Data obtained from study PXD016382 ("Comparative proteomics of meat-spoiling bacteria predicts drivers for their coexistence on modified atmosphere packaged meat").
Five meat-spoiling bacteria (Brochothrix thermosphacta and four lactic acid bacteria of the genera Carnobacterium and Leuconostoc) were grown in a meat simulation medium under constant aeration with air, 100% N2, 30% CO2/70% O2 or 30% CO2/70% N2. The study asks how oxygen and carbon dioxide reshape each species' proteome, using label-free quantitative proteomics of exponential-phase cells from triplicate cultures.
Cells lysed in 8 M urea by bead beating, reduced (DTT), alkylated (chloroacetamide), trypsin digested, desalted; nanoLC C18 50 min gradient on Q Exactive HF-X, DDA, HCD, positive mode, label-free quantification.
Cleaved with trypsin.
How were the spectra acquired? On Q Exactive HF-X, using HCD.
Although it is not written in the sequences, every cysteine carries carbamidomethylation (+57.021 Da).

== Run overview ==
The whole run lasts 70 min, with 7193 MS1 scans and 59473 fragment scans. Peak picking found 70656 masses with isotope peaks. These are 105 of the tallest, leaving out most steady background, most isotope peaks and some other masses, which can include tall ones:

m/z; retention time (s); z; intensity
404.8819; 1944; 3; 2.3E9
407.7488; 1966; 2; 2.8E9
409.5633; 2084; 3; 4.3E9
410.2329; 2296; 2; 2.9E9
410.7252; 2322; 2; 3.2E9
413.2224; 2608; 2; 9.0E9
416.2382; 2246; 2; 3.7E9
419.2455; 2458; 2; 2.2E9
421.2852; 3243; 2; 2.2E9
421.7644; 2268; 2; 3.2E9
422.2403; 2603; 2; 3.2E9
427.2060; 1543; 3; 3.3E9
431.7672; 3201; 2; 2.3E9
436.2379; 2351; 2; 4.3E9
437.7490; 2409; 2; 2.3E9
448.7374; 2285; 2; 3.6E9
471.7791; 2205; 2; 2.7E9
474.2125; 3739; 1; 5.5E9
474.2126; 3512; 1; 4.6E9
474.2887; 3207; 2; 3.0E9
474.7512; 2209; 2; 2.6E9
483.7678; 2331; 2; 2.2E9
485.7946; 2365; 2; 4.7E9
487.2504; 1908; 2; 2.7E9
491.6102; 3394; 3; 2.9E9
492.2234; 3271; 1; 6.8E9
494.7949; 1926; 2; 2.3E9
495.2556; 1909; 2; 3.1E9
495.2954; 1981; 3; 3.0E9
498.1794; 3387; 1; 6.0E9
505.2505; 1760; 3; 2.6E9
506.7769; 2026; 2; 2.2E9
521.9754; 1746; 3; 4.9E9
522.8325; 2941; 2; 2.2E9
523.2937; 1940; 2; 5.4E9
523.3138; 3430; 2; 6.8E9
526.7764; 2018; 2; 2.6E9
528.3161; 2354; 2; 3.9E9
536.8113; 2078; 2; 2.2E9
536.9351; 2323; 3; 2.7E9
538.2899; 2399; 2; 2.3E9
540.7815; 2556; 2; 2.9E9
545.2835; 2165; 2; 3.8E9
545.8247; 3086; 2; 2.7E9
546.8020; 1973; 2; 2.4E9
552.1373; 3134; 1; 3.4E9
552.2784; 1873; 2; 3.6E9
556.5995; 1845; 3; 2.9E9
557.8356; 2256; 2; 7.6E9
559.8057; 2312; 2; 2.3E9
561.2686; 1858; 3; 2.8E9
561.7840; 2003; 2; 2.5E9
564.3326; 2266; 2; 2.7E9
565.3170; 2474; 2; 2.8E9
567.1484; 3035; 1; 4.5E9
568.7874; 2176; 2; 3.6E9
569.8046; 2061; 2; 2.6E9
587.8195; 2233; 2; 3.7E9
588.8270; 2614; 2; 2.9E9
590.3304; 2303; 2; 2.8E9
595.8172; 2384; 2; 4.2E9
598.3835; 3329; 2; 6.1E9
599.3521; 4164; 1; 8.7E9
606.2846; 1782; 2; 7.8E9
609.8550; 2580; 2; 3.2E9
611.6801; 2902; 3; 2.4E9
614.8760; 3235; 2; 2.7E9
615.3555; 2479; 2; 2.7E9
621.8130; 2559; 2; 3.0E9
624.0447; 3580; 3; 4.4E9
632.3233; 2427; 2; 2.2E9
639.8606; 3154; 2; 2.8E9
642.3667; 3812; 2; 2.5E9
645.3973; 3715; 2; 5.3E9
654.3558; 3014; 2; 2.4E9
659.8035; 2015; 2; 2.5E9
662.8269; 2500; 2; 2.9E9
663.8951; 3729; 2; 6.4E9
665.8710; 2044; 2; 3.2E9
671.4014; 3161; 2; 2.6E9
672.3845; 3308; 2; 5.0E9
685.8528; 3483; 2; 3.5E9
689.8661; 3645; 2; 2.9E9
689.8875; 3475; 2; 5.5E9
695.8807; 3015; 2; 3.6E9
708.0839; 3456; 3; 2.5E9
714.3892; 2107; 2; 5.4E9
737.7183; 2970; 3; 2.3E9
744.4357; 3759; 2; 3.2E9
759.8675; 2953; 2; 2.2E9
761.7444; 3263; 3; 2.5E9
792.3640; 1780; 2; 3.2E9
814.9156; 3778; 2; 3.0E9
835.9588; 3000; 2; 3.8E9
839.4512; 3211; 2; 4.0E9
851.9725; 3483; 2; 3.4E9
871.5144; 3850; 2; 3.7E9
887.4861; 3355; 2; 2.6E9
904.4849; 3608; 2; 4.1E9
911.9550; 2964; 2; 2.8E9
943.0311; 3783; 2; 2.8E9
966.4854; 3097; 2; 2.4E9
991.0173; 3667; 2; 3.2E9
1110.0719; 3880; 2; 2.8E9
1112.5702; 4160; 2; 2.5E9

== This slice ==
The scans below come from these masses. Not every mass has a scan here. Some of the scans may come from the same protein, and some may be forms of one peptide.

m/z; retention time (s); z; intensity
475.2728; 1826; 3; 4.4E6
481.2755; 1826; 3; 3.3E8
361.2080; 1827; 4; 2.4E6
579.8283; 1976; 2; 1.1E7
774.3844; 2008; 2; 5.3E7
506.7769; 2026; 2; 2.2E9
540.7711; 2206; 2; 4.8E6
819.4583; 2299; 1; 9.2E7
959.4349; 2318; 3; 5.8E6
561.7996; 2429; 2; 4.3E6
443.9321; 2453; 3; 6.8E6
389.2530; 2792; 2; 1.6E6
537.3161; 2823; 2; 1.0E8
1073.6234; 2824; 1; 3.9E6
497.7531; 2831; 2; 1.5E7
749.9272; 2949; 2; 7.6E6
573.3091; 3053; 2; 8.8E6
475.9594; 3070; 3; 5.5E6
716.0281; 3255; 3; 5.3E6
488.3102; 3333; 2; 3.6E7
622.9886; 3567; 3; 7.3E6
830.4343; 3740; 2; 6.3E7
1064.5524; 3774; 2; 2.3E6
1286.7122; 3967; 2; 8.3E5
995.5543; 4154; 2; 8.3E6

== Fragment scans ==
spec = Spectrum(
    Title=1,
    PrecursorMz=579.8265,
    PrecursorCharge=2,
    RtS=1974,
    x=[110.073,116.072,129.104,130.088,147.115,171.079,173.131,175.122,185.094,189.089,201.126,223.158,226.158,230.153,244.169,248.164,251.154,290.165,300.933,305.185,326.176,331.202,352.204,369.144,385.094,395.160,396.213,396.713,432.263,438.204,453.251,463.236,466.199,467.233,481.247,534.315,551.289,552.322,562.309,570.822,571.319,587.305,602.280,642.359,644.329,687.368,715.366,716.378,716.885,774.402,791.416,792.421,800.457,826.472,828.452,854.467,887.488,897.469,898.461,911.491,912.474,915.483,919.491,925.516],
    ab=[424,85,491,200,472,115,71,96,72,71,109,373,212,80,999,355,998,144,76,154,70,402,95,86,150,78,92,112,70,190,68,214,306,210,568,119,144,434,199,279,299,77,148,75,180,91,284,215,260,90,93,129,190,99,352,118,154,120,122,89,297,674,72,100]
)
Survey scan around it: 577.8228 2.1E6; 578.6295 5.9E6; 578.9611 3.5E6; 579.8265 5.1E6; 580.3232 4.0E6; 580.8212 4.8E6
Interpreted peaks: 147.12 = y1 +K; 244.17 = y2 +P; 331.20 = y3 +S; 602.28 = b5; 715.37 = b6 +I; 828.45 = b7 +I; 915.48 = b8 +S; 129.10 = y1-H2O; 130.09 = y1-NH3; 226.16 = y2-H2O; 897.47 = b8-H2O; 898.46 = b8-NH3; 687.37 = a6; 800.46 = a7; 887.49 = a8; 570.82 = p-H2O++; 571.32 = p-NH3++
Peptide call: RGQEMIISPK, probability 99%

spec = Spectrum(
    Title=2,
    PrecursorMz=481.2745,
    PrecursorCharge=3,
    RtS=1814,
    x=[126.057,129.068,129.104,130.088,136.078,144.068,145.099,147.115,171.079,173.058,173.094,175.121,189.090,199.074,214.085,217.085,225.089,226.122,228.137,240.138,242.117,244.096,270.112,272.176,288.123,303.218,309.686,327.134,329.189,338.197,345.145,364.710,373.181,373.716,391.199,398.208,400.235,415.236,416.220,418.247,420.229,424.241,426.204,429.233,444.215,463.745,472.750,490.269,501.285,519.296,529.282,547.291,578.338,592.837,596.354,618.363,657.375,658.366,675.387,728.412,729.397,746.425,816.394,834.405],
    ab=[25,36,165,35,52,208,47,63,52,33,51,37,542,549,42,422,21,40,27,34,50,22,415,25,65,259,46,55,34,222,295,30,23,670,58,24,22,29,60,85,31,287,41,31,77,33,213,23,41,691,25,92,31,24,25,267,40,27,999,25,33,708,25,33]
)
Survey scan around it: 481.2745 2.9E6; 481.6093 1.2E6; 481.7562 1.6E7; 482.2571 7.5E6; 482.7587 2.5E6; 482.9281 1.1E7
Interpreted peaks: 147.12 = y1 +K; 592.84 = y10++; 130.09 = y1-NH3; 240.14 = b2-H2O; 578.34 = b5-H2O
Peptide call: EKPQIVEDDKLK, probability 50%

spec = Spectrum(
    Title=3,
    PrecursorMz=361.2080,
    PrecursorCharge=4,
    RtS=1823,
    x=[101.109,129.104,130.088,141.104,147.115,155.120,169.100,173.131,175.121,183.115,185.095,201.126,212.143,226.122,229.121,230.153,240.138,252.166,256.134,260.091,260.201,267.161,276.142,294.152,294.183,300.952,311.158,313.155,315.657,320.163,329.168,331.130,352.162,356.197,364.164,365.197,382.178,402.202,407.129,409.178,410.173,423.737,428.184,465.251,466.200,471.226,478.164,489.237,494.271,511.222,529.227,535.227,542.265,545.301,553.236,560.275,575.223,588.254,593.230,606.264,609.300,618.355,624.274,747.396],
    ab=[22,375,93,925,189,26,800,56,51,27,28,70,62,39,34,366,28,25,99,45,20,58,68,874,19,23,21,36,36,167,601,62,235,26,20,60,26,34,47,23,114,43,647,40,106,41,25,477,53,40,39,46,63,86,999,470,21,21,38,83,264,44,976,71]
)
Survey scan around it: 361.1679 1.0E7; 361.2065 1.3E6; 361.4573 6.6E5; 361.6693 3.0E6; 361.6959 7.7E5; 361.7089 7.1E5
Interpreted peaks: 147.12 = y1 +K; 260.20 = y2 +L; 252.17 = y4++ +DK; 618.36 = y5 +D; 747.40 = y6 +E; 423.74 = y7++ +V; 129.10 = y1-H2O; 130.09 = y1-NH3; 365.20 = y6-H2O++; 240.14 = b2-H2O; 169.10 = b3-H2O++; 465.25 = b4-H2O; 230.15 = a2; 101.11 = imm K
Peptide call: EKPQIVEDDKLK, probability 99%

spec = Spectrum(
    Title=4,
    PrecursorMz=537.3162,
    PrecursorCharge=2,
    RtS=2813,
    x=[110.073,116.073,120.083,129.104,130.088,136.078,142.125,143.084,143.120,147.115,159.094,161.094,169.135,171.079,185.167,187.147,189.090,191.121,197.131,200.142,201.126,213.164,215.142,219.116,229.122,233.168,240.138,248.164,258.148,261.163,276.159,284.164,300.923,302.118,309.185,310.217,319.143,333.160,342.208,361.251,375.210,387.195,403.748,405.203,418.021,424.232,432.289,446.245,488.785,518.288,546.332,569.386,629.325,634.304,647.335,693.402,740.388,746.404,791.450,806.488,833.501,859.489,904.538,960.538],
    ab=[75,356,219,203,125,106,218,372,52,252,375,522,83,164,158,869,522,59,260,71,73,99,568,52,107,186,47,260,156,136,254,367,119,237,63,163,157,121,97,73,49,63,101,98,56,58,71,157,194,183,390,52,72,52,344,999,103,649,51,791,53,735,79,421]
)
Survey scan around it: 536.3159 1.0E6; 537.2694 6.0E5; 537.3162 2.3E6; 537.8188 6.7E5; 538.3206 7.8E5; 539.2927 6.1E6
Interpreted peaks: 147.12 = y1 +K; 276.16 = y2 +E; 405.20 = y3 +E; 518.29 = y4 +L; 647.34 = y5 +E; 746.40 = y6 +V; 859.49 = y7 +I; 960.54 = y8 +T; 215.14 = b2 +IT; 129.10 = y1-H2O; 130.09 = y1-NH3; 258.15 = y2-H2O; 387.20 = y3-H2O; 629.33 = y5-H2O; 197.13 = b2-H2O; 310.22 = b3-H2O; 187.15 = a2; 342.21 = int IVE
Peptide call: ITIVELEEK, probability 99%

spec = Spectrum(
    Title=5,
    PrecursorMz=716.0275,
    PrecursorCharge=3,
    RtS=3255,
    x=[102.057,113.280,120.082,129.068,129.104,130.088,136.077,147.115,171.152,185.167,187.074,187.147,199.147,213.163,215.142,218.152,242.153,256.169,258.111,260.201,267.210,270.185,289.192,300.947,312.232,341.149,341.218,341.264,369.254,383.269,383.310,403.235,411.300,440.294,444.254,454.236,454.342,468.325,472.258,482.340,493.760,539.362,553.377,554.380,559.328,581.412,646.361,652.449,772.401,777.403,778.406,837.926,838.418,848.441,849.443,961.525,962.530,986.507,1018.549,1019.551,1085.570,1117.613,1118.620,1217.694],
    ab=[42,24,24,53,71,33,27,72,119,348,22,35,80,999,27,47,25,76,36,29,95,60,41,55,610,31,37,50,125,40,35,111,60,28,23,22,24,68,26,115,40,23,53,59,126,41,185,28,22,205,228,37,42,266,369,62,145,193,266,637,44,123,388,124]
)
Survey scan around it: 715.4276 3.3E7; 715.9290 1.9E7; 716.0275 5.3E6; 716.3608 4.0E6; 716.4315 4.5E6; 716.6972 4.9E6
Interpreted peaks: 147.12 = y1 +K; 260.20 = y2 +L; 986.51 = y8; 493.76 = y8++; 1085.57 = y9 +V; 772.40 = y13++; 837.93 = y14++ +M; 129.07 = b2 +AG; 258.11 = b3 +E; 129.10 = y1-H2O; 130.09 = y1-NH3; 341.15 = b4-H2O; 454.24 = b5-H2O; 102.06 = imm E; 120.08 = imm F
Peptide call: AGETLMEESIVPHSFEELK, probability 85%
Looks chimeric with: VLVVGLAMSGVNAAK, 2+, precursor 714.93. Ions: 213.16 = b2; 218.15 = y2; 289.19 = y3; 312.23 = b3; 403.24 = y4; 411.30 = b4; 468.33 = b5; 559.33 = y6; 581.41 = b6; 646.36 = y7; 652.45 = b7; 777.40 = y8; 848.44 = y9; 961.53 = y10; 1018.55 = y11; 1117.61 = y12

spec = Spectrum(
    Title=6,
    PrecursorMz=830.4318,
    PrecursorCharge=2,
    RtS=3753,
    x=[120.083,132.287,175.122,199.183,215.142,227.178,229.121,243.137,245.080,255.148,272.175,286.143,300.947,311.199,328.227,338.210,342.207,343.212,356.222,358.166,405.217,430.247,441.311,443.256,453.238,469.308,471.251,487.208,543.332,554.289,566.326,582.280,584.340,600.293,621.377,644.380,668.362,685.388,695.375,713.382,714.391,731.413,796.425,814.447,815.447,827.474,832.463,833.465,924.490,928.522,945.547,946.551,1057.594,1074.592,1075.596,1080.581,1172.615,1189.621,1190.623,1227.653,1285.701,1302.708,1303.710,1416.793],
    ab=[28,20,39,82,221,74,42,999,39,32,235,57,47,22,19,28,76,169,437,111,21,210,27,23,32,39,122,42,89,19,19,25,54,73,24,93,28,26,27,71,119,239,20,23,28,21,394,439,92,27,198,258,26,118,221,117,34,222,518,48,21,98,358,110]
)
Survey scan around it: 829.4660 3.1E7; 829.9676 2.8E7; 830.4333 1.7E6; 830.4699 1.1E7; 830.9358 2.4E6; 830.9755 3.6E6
Interpreted peaks: 175.12 = y1 +R; 621.38 = y5; 924.49 = y8 +STD; 1080.58 = y10 +GV; 1227.65 = y11 +F; 286.14 = b3 +VAD; 120.08 = imm F
Peptide call: VADFFGVSTDYLLGR, probability 90%
Looks chimeric with: LEILDELTSTISAPR, 2+, precursor 829.47. Ions: 243.14 = b2; 272.18 = y2; 343.21 = y3; 356.22 = b3; 430.25 = y4; 469.31 = b4; 543.33 = y5; 584.34 = b5; 644.38 = y6; 713.38 = b6; 731.41 = y7; 832.46 = y8; 945.55 = y9; 1074.59 = y10; 1189.62 = y11; 1302.71 = y12

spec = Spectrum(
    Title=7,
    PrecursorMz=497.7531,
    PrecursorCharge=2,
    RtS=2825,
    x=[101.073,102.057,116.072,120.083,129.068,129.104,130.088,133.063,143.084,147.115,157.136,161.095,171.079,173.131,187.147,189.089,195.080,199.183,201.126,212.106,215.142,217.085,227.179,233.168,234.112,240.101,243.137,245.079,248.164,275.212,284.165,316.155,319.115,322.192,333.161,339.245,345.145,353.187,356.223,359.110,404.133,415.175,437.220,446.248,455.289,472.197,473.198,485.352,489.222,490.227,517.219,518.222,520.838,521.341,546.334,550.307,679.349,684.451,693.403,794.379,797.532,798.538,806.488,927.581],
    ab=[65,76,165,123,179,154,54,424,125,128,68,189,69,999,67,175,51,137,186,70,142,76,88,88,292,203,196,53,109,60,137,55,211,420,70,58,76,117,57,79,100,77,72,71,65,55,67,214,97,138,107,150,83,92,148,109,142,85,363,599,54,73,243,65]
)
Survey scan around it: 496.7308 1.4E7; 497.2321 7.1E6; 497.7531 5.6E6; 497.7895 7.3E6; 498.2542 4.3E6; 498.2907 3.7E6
Interpreted peaks: 322.19 = y2 +FR; 437.22 = y3 +D; 550.31 = y4 +L; 679.35 = y5 +E; 794.38 = y6 +D; 201.13 = b2 +SL; 316.16 = b3 +D; 173.13 = a2; 102.06 = imm E; 120.08 = imm F
Peptide call: SLDELDFR, probability 99%

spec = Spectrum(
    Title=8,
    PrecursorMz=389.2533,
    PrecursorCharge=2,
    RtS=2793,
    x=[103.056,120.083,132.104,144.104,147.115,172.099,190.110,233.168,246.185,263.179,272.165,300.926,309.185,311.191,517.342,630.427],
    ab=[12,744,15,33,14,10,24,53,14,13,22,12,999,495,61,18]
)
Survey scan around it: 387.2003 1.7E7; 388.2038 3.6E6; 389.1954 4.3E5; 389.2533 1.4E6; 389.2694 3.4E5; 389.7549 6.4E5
Interpreted peaks: 147.12 = y1 +K; 246.19 = y2 +V; 517.34 = y5 +SLA; 630.43 = y6 +L; 233.17 = a2; 120.08 = imm F
Peptide call: FLSLAVK, probability 99%

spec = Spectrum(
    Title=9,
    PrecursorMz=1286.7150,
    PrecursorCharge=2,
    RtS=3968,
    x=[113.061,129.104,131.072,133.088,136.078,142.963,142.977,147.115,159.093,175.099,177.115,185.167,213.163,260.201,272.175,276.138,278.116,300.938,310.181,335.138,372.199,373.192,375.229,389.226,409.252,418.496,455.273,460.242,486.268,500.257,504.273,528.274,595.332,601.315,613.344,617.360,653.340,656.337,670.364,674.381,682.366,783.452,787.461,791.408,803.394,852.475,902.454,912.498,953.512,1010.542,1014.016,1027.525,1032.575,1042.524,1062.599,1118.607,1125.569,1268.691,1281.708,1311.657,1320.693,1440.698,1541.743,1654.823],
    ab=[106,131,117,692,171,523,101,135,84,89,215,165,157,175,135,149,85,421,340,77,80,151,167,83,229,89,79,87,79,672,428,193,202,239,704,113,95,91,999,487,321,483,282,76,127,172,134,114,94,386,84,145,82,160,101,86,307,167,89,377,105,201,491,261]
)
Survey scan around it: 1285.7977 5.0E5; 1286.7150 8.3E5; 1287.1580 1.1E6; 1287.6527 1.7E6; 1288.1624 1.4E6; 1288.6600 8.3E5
Interpreted peaks: -
Peptide call: none found

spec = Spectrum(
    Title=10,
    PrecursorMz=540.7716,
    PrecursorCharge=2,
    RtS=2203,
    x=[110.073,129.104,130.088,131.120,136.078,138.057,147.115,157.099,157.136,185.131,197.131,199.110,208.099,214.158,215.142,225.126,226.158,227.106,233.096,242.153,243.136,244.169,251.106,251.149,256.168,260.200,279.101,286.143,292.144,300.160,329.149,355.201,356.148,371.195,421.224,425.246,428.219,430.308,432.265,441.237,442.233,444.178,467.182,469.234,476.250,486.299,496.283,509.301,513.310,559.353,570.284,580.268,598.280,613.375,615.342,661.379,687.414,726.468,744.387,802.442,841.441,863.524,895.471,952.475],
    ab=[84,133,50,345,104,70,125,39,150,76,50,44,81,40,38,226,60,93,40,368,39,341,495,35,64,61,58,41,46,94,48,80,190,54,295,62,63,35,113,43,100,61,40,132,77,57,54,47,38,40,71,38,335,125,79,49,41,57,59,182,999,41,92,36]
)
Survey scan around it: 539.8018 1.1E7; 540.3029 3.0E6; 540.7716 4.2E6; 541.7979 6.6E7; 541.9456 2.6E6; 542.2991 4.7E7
Interpreted peaks: 147.12 = y1 +K; 260.20 = y2 +L; 430.31 = y4 +AV; 559.35 = y5 +E; 687.41 = y6 +Q; 802.44 = y7 +D; 279.10 = b2 +DY; 129.10 = y1-H2O; 130.09 = y1-NH3; 251.11 = a2; 136.08 = imm Y
Peptide call: DYDQEAVLK, probability 99%

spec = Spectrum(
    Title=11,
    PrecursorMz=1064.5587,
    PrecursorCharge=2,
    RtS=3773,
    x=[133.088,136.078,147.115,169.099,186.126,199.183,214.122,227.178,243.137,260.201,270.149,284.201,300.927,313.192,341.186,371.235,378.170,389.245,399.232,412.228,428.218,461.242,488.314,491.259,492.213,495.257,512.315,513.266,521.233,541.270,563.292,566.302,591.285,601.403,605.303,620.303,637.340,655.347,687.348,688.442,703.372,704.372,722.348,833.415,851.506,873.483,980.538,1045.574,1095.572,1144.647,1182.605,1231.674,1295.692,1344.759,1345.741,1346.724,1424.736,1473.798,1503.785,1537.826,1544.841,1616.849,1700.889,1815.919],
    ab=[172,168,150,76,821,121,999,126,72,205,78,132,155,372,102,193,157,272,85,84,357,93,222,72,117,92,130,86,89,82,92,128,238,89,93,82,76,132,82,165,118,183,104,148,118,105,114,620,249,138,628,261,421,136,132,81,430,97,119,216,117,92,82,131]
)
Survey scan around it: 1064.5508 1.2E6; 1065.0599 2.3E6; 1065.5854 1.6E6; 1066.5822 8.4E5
Interpreted peaks: 147.12 = y1 +K; 260.20 = y2 +L; 389.25 = y3 +E; 488.31 = y4 +V; 601.40 = y5 +L; 851.51 = y7 +YS; 980.54 = y8 +E; 1095.57 = y9 +D; 1182.61 = y10 +S; 1295.69 = y11 +L; 1424.74 = y12 +E; 1537.83 = y13 +L; 1700.89 = y14 +Y; 1815.92 = y15 +D; 214.12 = b2 +NV; 313.19 = b3 +V; 428.22 = b4 +D; 591.29 = b5 +Y; 704.37 = b6 +L; 833.42 = b7 +E; 371.24 = y3-H2O; 687.35 = b6-NH3; 186.13 = a2; 563.29 = a5; 243.14 = int LE; 378.17 = int VDY; 491.26 = int VDYL; 521.23 = int DYLE; 136.08 = imm Y
Peptide call: NVVDYLELSDEYSLVELK, probability 99%
Looks chimeric with: AATPTAAAELSVPLLADELM(+15.99)K, 2+, precursor 1064.59. Ions: 341.19 = b4; 655.35 = b8; 722.35 = y6; 1045.57 = y9; 1144.65 = y10; 1231.67 = y11; 1344.76 = y12; 1544.84 = y14

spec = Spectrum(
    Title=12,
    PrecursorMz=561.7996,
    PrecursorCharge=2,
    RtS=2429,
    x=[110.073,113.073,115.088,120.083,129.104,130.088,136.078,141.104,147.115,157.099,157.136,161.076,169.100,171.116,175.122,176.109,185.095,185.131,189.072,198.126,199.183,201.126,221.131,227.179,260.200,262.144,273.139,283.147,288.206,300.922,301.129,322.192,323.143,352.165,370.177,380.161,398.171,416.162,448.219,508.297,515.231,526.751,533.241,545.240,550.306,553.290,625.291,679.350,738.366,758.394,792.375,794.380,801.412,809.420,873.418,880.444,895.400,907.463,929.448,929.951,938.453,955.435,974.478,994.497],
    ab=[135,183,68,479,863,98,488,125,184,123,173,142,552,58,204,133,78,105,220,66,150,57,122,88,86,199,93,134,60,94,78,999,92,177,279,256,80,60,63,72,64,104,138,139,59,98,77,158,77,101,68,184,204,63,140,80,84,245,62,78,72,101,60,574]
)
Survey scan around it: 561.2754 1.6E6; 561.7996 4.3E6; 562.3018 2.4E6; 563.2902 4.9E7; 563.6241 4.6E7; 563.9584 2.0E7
Relative to scan 7, this peptide measures about 128.09 Da heavier. Shared peaks include that scan's y2, y4, y5 and y6.
Interpreted peaks: 175.12 = y1 +R; 322.19 = y2 +F; 550.31 = y4 +LD; 679.35 = y5 +E; 794.38 = y6 +D; 907.46 = y7 +L; 994.50 = y8 +S; 801.41 = b7; 198.13 = b2-H2O; 553.29 = p-NH3++; 120.08 = imm F
Peptide call: KSLDELDFR, probability 99%

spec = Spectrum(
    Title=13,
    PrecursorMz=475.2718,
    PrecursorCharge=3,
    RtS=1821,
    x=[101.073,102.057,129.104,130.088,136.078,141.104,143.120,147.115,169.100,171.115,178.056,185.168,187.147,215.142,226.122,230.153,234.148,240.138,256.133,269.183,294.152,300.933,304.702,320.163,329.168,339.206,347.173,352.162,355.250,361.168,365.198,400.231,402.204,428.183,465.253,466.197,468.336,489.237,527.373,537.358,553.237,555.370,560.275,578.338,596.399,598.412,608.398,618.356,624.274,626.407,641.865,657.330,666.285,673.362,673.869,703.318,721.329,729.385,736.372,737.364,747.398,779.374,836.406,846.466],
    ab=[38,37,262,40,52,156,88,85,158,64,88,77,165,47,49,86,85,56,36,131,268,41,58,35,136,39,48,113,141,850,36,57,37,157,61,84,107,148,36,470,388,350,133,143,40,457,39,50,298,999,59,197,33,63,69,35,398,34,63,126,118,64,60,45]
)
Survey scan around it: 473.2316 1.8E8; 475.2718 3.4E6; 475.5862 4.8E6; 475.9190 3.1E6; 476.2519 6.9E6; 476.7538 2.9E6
Interpreted peaks: -
Peptide call: not identified

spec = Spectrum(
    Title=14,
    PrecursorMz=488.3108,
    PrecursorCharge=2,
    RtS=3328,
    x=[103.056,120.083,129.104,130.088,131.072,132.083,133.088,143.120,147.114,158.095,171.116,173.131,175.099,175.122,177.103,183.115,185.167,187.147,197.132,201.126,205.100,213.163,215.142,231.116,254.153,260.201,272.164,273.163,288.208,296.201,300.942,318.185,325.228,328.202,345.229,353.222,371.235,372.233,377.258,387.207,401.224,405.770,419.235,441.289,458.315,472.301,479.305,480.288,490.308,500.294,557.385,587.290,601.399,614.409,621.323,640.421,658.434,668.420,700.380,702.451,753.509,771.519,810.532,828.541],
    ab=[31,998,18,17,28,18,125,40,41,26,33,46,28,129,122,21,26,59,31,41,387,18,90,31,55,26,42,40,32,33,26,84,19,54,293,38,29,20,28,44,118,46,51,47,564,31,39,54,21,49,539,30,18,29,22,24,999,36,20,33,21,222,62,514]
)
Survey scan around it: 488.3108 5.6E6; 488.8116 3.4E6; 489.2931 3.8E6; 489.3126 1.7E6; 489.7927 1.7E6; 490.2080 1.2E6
Interpreted peaks: 175.12 = y1 +R; 288.21 = y2 +I; 345.23 = y3 +G; 458.32 = y4 +I; 557.39 = y5 +V; 658.43 = y6 +T; 771.52 = y7 +L; 828.54 = y8 +G; 205.10 = b2 +FG; 318.19 = b3 +L; 419.24 = b4 +T; 158.10 = y1-NH3; 328.20 = y3-NH3; 441.29 = y4-NH3; 640.42 = y6-H2O; 753.51 = y7-H2O; 377.26 = y7-H2O++; 810.53 = y8-H2O; 405.77 = y8-H2O++; 401.22 = b4-H2O; 500.29 = b5-H2O; 177.10 = a2; 479.31 = p-H2O++; 143.12 = int GL-CO; 171.12 = int GL; 173.13 = int TV-CO; 183.12 = int TV-H2O; 185.17 = int VI-CO; 187.15 = int LT-CO; 197.13 = int LT-H2O; 201.13 = int TV; 213.16 = int VI; 215.14 = int LT; 254.15 = int GLT-H2O; 272.16 = int GLT; 371.24 = int GLTV; 120.08 = imm F
Peptide call: FGLTVIGIR, probability 99%

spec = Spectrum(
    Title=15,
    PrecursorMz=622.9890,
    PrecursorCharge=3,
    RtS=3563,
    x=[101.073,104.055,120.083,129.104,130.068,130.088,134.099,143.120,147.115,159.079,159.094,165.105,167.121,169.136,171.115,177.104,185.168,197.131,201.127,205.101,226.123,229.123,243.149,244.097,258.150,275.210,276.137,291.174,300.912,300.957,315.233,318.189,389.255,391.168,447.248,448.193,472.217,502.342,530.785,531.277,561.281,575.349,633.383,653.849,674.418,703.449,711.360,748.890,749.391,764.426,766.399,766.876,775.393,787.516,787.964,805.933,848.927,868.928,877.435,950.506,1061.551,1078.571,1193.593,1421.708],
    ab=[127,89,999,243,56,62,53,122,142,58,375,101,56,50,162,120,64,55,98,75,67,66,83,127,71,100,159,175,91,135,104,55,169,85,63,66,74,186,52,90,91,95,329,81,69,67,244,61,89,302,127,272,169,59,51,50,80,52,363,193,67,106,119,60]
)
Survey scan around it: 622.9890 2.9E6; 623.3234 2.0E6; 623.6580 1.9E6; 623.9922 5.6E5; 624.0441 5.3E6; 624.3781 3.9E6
Interpreted peaks: 147.12 = y1 +K; 275.21 = y2 +K; 389.26 = y3 +N; 502.34 = y4 +L; 633.38 = y5 +M; 764.43 = y6 +M; 950.51 = y7 +W; 1078.57 = y8 +Q; 1193.59 = y9 +D; 653.85 = y10++ +L; 1421.71 = y11 +D; 711.36 = y11++; 775.39 = y12++ +Q; 848.93 = y13++ +F; 877.44 = y14++ +G; 171.12 = b2 +LG; 318.19 = b3 +F; 561.28 = b5 +QD; 129.10 = y1-H2O; 130.09 = y1-NH3; 1061.55 = y8-NH3; 531.28 = y8-NH3++; 766.88 = y12-NH3++; 868.93 = y14-NH3++; 143.12 = a2; 177.10 = int GF-CO; 201.13 = int DL-CO; 205.10 = int GF; 229.12 = int DL; 243.15 = int NK; 244.10 = int QD; 276.14 = int FQ; 391.17 = int FQD; 101.07 = imm Q; 104.06 = imm M; 120.08 = imm F; 159.09 = imm W
Peptide call: LGFQDLDQWMMLNKK, probability 99%

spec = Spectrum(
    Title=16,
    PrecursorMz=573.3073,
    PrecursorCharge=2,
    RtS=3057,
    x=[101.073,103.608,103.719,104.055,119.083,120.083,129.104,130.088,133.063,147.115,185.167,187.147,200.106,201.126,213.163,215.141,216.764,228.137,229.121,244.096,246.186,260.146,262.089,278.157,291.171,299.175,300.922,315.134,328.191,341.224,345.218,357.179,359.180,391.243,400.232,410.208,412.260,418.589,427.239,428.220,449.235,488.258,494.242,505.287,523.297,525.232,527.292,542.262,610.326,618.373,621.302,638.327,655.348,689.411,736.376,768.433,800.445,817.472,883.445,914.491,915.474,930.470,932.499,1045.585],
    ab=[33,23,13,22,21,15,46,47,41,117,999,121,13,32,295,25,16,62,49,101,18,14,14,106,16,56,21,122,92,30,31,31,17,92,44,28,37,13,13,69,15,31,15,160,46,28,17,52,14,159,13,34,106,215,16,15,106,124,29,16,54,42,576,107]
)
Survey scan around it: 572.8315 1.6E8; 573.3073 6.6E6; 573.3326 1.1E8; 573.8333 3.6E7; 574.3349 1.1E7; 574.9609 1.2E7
Interpreted peaks: -
Peptide call: unassigned

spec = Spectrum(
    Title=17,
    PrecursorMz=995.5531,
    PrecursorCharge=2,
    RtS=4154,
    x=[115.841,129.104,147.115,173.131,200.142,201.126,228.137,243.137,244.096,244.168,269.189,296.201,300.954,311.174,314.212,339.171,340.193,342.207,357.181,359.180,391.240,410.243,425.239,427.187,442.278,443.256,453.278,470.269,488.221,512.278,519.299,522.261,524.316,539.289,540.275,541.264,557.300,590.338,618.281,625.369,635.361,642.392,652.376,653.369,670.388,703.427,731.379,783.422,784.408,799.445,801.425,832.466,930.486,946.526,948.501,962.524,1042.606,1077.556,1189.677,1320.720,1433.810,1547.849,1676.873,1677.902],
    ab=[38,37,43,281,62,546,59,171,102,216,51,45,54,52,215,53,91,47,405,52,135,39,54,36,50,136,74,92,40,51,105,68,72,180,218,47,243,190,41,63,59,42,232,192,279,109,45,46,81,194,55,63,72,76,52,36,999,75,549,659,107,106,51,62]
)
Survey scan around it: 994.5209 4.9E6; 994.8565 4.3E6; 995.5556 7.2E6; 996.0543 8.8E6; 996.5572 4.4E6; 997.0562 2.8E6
Interpreted peaks: 147.12 = y1 +K; 244.17 = y2 +P; 391.24 = y3 +F; 519.30 = y4 +Q; 590.34 = y5 +A; 703.43 = y6 +I; 832.47 = y7 +E; 1042.61 = y9 +PL; 1189.68 = y10 +F; 1320.72 = y11 +M; 1433.81 = y12 +I; 1547.85 = y13 +N; 201.13 = b2 +TV; 314.21 = b3 +I; 443.26 = b4 +E; 557.30 = b5 +N; 670.39 = b6 +I; 801.43 = b7 +M; 948.50 = b8 +F; 129.10 = y1-H2O; 296.20 = b3-H2O; 539.29 = b5-H2O; 540.28 = b5-NH3; 652.38 = b6-H2O; 783.42 = b7-H2O; 784.41 = b7-NH3; 930.49 = b8-H2O; 173.13 = a2; 642.39 = a6; 200.14 = int NI-CO; 228.14 = int NI; 243.14 = int IE; 244.10 = int EN; 339.17 = int IEN-H2O; 340.19 = int PLE; 342.21 = int VIE; 357.18 = int IEN; 359.18 = int NIM; 453.28 = int PLEI; 470.27 = int IENI; 488.22 = int ENIM; 524.32 = int PLEIA
Peptide call: TVIENIMFPLEIAQFPK, probability 99%

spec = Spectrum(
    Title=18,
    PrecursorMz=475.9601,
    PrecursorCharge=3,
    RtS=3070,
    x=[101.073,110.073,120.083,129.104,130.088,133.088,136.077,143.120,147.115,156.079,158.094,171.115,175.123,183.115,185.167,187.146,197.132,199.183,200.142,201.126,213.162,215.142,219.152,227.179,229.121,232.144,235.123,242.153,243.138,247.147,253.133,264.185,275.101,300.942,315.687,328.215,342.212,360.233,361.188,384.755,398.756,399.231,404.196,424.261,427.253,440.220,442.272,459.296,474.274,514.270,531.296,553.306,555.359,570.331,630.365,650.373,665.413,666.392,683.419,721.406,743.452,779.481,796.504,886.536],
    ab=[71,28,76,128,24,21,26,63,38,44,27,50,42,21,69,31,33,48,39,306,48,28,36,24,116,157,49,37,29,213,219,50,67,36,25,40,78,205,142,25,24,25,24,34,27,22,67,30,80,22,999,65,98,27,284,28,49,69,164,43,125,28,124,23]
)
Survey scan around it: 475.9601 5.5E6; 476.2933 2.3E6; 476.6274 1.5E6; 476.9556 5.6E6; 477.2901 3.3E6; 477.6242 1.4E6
Interpreted peaks: 175.12 = y1 +R; 232.14 = y2 +G; 361.19 = y3 +E; 474.27 = y4 +L; 531.30 = y5 +G; 630.37 = y6 +V; 315.69 = y6++; 743.45 = y7 +L; 200.14 = b2 +AK; 442.27 = b4 +EL; 555.36 = b5 +I; 683.42 = b6 +Q; 342.21 = b6++; 796.50 = b7 +L; 398.76 = b7++; 158.09 = y1-NH3; 514.27 = y5-NH3; 427.25 = y8-H2O++; 183.12 = b2-NH3; 424.26 = b4-H2O; 665.41 = b6-H2O; 666.39 = b6-NH3; 779.48 = b7-NH3; 143.12 = int GL-CO; 171.12 = int GL; 185.17 = int LV-CO; 199.18 = int LI-CO; 213.16 = int LV; 215.14 = int EL-CO; 227.18 = int LI; 242.15 = int IQ; 243.14 = int EL; 399.23 = int VGLE; 101.07 = imm Q
Peptide call: AKELIQLVGLEGR, probability 98%

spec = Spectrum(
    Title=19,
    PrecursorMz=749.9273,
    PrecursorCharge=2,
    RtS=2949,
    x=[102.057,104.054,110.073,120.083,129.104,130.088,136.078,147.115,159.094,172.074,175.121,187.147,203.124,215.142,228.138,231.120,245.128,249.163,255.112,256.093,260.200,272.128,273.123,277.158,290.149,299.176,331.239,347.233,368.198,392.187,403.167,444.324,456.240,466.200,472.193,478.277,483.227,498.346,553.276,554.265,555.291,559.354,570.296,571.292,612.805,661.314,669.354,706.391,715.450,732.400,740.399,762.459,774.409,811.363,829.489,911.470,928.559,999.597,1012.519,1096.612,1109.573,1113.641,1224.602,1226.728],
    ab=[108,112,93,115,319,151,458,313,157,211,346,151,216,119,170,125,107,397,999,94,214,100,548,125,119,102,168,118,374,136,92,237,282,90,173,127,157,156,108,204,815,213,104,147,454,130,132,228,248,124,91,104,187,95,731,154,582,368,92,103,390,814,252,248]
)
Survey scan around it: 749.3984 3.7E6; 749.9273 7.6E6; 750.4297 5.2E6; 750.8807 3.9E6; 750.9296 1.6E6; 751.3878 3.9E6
Interpreted peaks: 147.12 = y1 +K; 260.20 = y2 +I; 331.24 = y3 +A; 444.32 = y4 +L; 559.35 = y5 +D; 715.45 = y7 +GV; 829.49 = y8 +N; 928.56 = y9 +V; 999.60 = y10 +A; 1113.64 = y11 +N; 1226.73 = y12 +I; 172.07 = b2 +NG; 273.12 = b3 +T; 571.29 = b6 +INA; 129.10 = y1-H2O; 130.09 = y1-NH3; 1096.61 = y11-NH3; 255.11 = b3-H2O; 368.20 = b4-H2O; 483.23 = b5-NH3; 553.28 = b6-H2O; 554.27 = b6-NH3; 245.13 = a3; 187.15 = int TI-CO; 215.14 = int TI; 228.14 = int IN; 272.13 = int GVD; 299.18 = int INA
Peptide call: NGTINAVNGVDLAIK, probability 99%

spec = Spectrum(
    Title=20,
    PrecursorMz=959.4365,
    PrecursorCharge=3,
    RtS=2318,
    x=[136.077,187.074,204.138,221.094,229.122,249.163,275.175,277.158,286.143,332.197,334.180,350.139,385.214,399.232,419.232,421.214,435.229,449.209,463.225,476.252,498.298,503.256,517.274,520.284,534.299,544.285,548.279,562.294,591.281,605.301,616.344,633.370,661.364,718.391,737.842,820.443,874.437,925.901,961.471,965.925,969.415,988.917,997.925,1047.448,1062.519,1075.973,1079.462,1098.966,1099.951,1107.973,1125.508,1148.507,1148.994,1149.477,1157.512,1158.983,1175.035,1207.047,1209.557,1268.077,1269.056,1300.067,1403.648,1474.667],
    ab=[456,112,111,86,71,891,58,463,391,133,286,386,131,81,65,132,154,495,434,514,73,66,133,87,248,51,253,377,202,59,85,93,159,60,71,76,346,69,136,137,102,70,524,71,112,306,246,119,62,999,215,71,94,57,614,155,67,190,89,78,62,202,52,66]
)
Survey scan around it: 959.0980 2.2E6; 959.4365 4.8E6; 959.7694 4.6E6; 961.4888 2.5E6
Interpreted peaks: -
Peptide call: no confident match

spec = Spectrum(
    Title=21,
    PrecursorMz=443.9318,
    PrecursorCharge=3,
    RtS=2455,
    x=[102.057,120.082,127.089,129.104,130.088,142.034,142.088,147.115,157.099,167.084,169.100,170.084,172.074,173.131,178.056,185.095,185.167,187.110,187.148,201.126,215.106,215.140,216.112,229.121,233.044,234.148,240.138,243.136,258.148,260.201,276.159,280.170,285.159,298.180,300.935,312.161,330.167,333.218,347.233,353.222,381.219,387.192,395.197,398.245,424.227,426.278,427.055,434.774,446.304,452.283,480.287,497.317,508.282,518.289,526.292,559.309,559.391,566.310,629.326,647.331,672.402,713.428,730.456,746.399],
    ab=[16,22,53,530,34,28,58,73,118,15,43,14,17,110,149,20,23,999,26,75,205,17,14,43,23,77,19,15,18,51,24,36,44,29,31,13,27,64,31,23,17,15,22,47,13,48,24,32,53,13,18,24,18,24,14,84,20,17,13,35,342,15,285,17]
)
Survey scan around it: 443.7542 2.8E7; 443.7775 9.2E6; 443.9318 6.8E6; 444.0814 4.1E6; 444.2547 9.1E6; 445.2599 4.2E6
Against scan 4, this peptide measures about 256.16 Da heavier. Shared peaks include that scan's y1, y2, y4, y5 and y6.
Interpreted peaks: 147.12 = y1 +K; 276.16 = y2 +E; 518.29 = y4 +LE; 647.33 = y5 +E; 746.40 = y6 +V; 129.10 = y1-H2O; 130.09 = y1-NH3; 258.15 = y2-H2O; 387.19 = y3-H2O; 629.33 = y5-H2O; 240.14 = b2-NH3; 120.08 = b2-H2O++; 353.22 = b3-NH3; 102.06 = imm E
Peptide call: QKITIVELEEK, probability 90%

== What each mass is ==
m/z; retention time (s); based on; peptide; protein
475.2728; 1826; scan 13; not assigned; -
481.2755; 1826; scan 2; EKPQIVEDDKLK (uncertain); Transcriptional regulator (A0A5F0MHI5), if the peptide is right
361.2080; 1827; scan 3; EKPQIVEDDKLK; Transcriptional regulator (A0A5F0MHI5)
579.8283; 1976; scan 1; RGQEMIISPK; TrkA family potassium uptake protein (A0A2R8A1I4)
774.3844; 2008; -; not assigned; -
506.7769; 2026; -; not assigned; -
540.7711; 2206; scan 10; DYDQEAVLK; Family 65 glycosyl hydrolase (A0A7Z8D0G3)
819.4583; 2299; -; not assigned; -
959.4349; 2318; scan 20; not assigned; -
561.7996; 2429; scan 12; KSLDELDFR; TrkA family potassium uptake protein (A0A2R8A1I4)
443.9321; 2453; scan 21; QKITIVELEEK; Transcriptional regulator (A0A5F0MHI5)
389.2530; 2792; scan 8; FLSLAVK; Family 65 glycosyl hydrolase (A0A7Z8D0G3)
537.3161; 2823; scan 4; ITIVELEEK; Transcriptional regulator (A0A5F0MHI5)
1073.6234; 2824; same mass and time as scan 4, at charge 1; ITIVELEEK; Transcriptional regulator (A0A5F0MHI5)
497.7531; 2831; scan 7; SLDELDFR; TrkA family potassium uptake protein (A0A2R8A1I4)
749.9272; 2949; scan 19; NGTINAVNGVDLAIK; Methionine ABC transporter ATP-binding protein (A0A2R8A2X3)
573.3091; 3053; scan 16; not assigned; -
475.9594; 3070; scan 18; AKELIQLVGLEGR; Methionine ABC transporter ATP-binding protein (A0A2R8A2X3)
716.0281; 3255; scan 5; AGETLMEESIVPHSFEELK; Family 65 glycosyl hydrolase (A0A7Z8D0G3)
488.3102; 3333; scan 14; FGLTVIGIR; TrkA family potassium uptake protein (A0A2R8A1I4)
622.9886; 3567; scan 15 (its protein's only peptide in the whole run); LGFQDLDQWMMLNKK; GNAT family N-acetyltransferase (A0A7Z8CYK1) (rests on one peptide)
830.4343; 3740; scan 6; VADFFGVSTDYLLGR; Transcriptional regulator (A0A5F0MHI5)
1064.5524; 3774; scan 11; NVVDYLELSDEYSLVELK; TrkA family potassium uptake protein (A0A2R8A1I4)
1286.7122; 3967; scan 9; not assigned; -
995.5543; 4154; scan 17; TVIENIMFPLEIAQFPK; Methionine ABC transporter ATP-binding protein (A0A2R8A2X3)

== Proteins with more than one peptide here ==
- Scans 1, 7, 11, 12 and 14: 5 peptides of TrkA family potassium uptake protein (CKN69_11330, A0A2R8A1I4). These scans cover residues 136-153, 162-170 and 173-191 of its 219 residues.
- Scans 3, 4, 6 and 21: 4 peptides of Transcriptional regulator (CKN69_00795, A0A5F0MHI5). These scans cover residues 14-24 and 48-74 of its 104 residues. Scan 2 may belong here too.
- Scans 5, 8 and 10: 3 peptides of Family 65 glycosyl hydrolase (CKN69_04745, A0A7Z8D0G3). These scans cover residues 142-148 and 264-291 of its 758 residues.
- Scans 17, 18 and 19: 3 peptides of Methionine ABC transporter ATP-binding protein (CKN69_05625, A0A2R8A2X3). These scans cover residues 15-29, 98-114 and 121-133 of its 345 residues.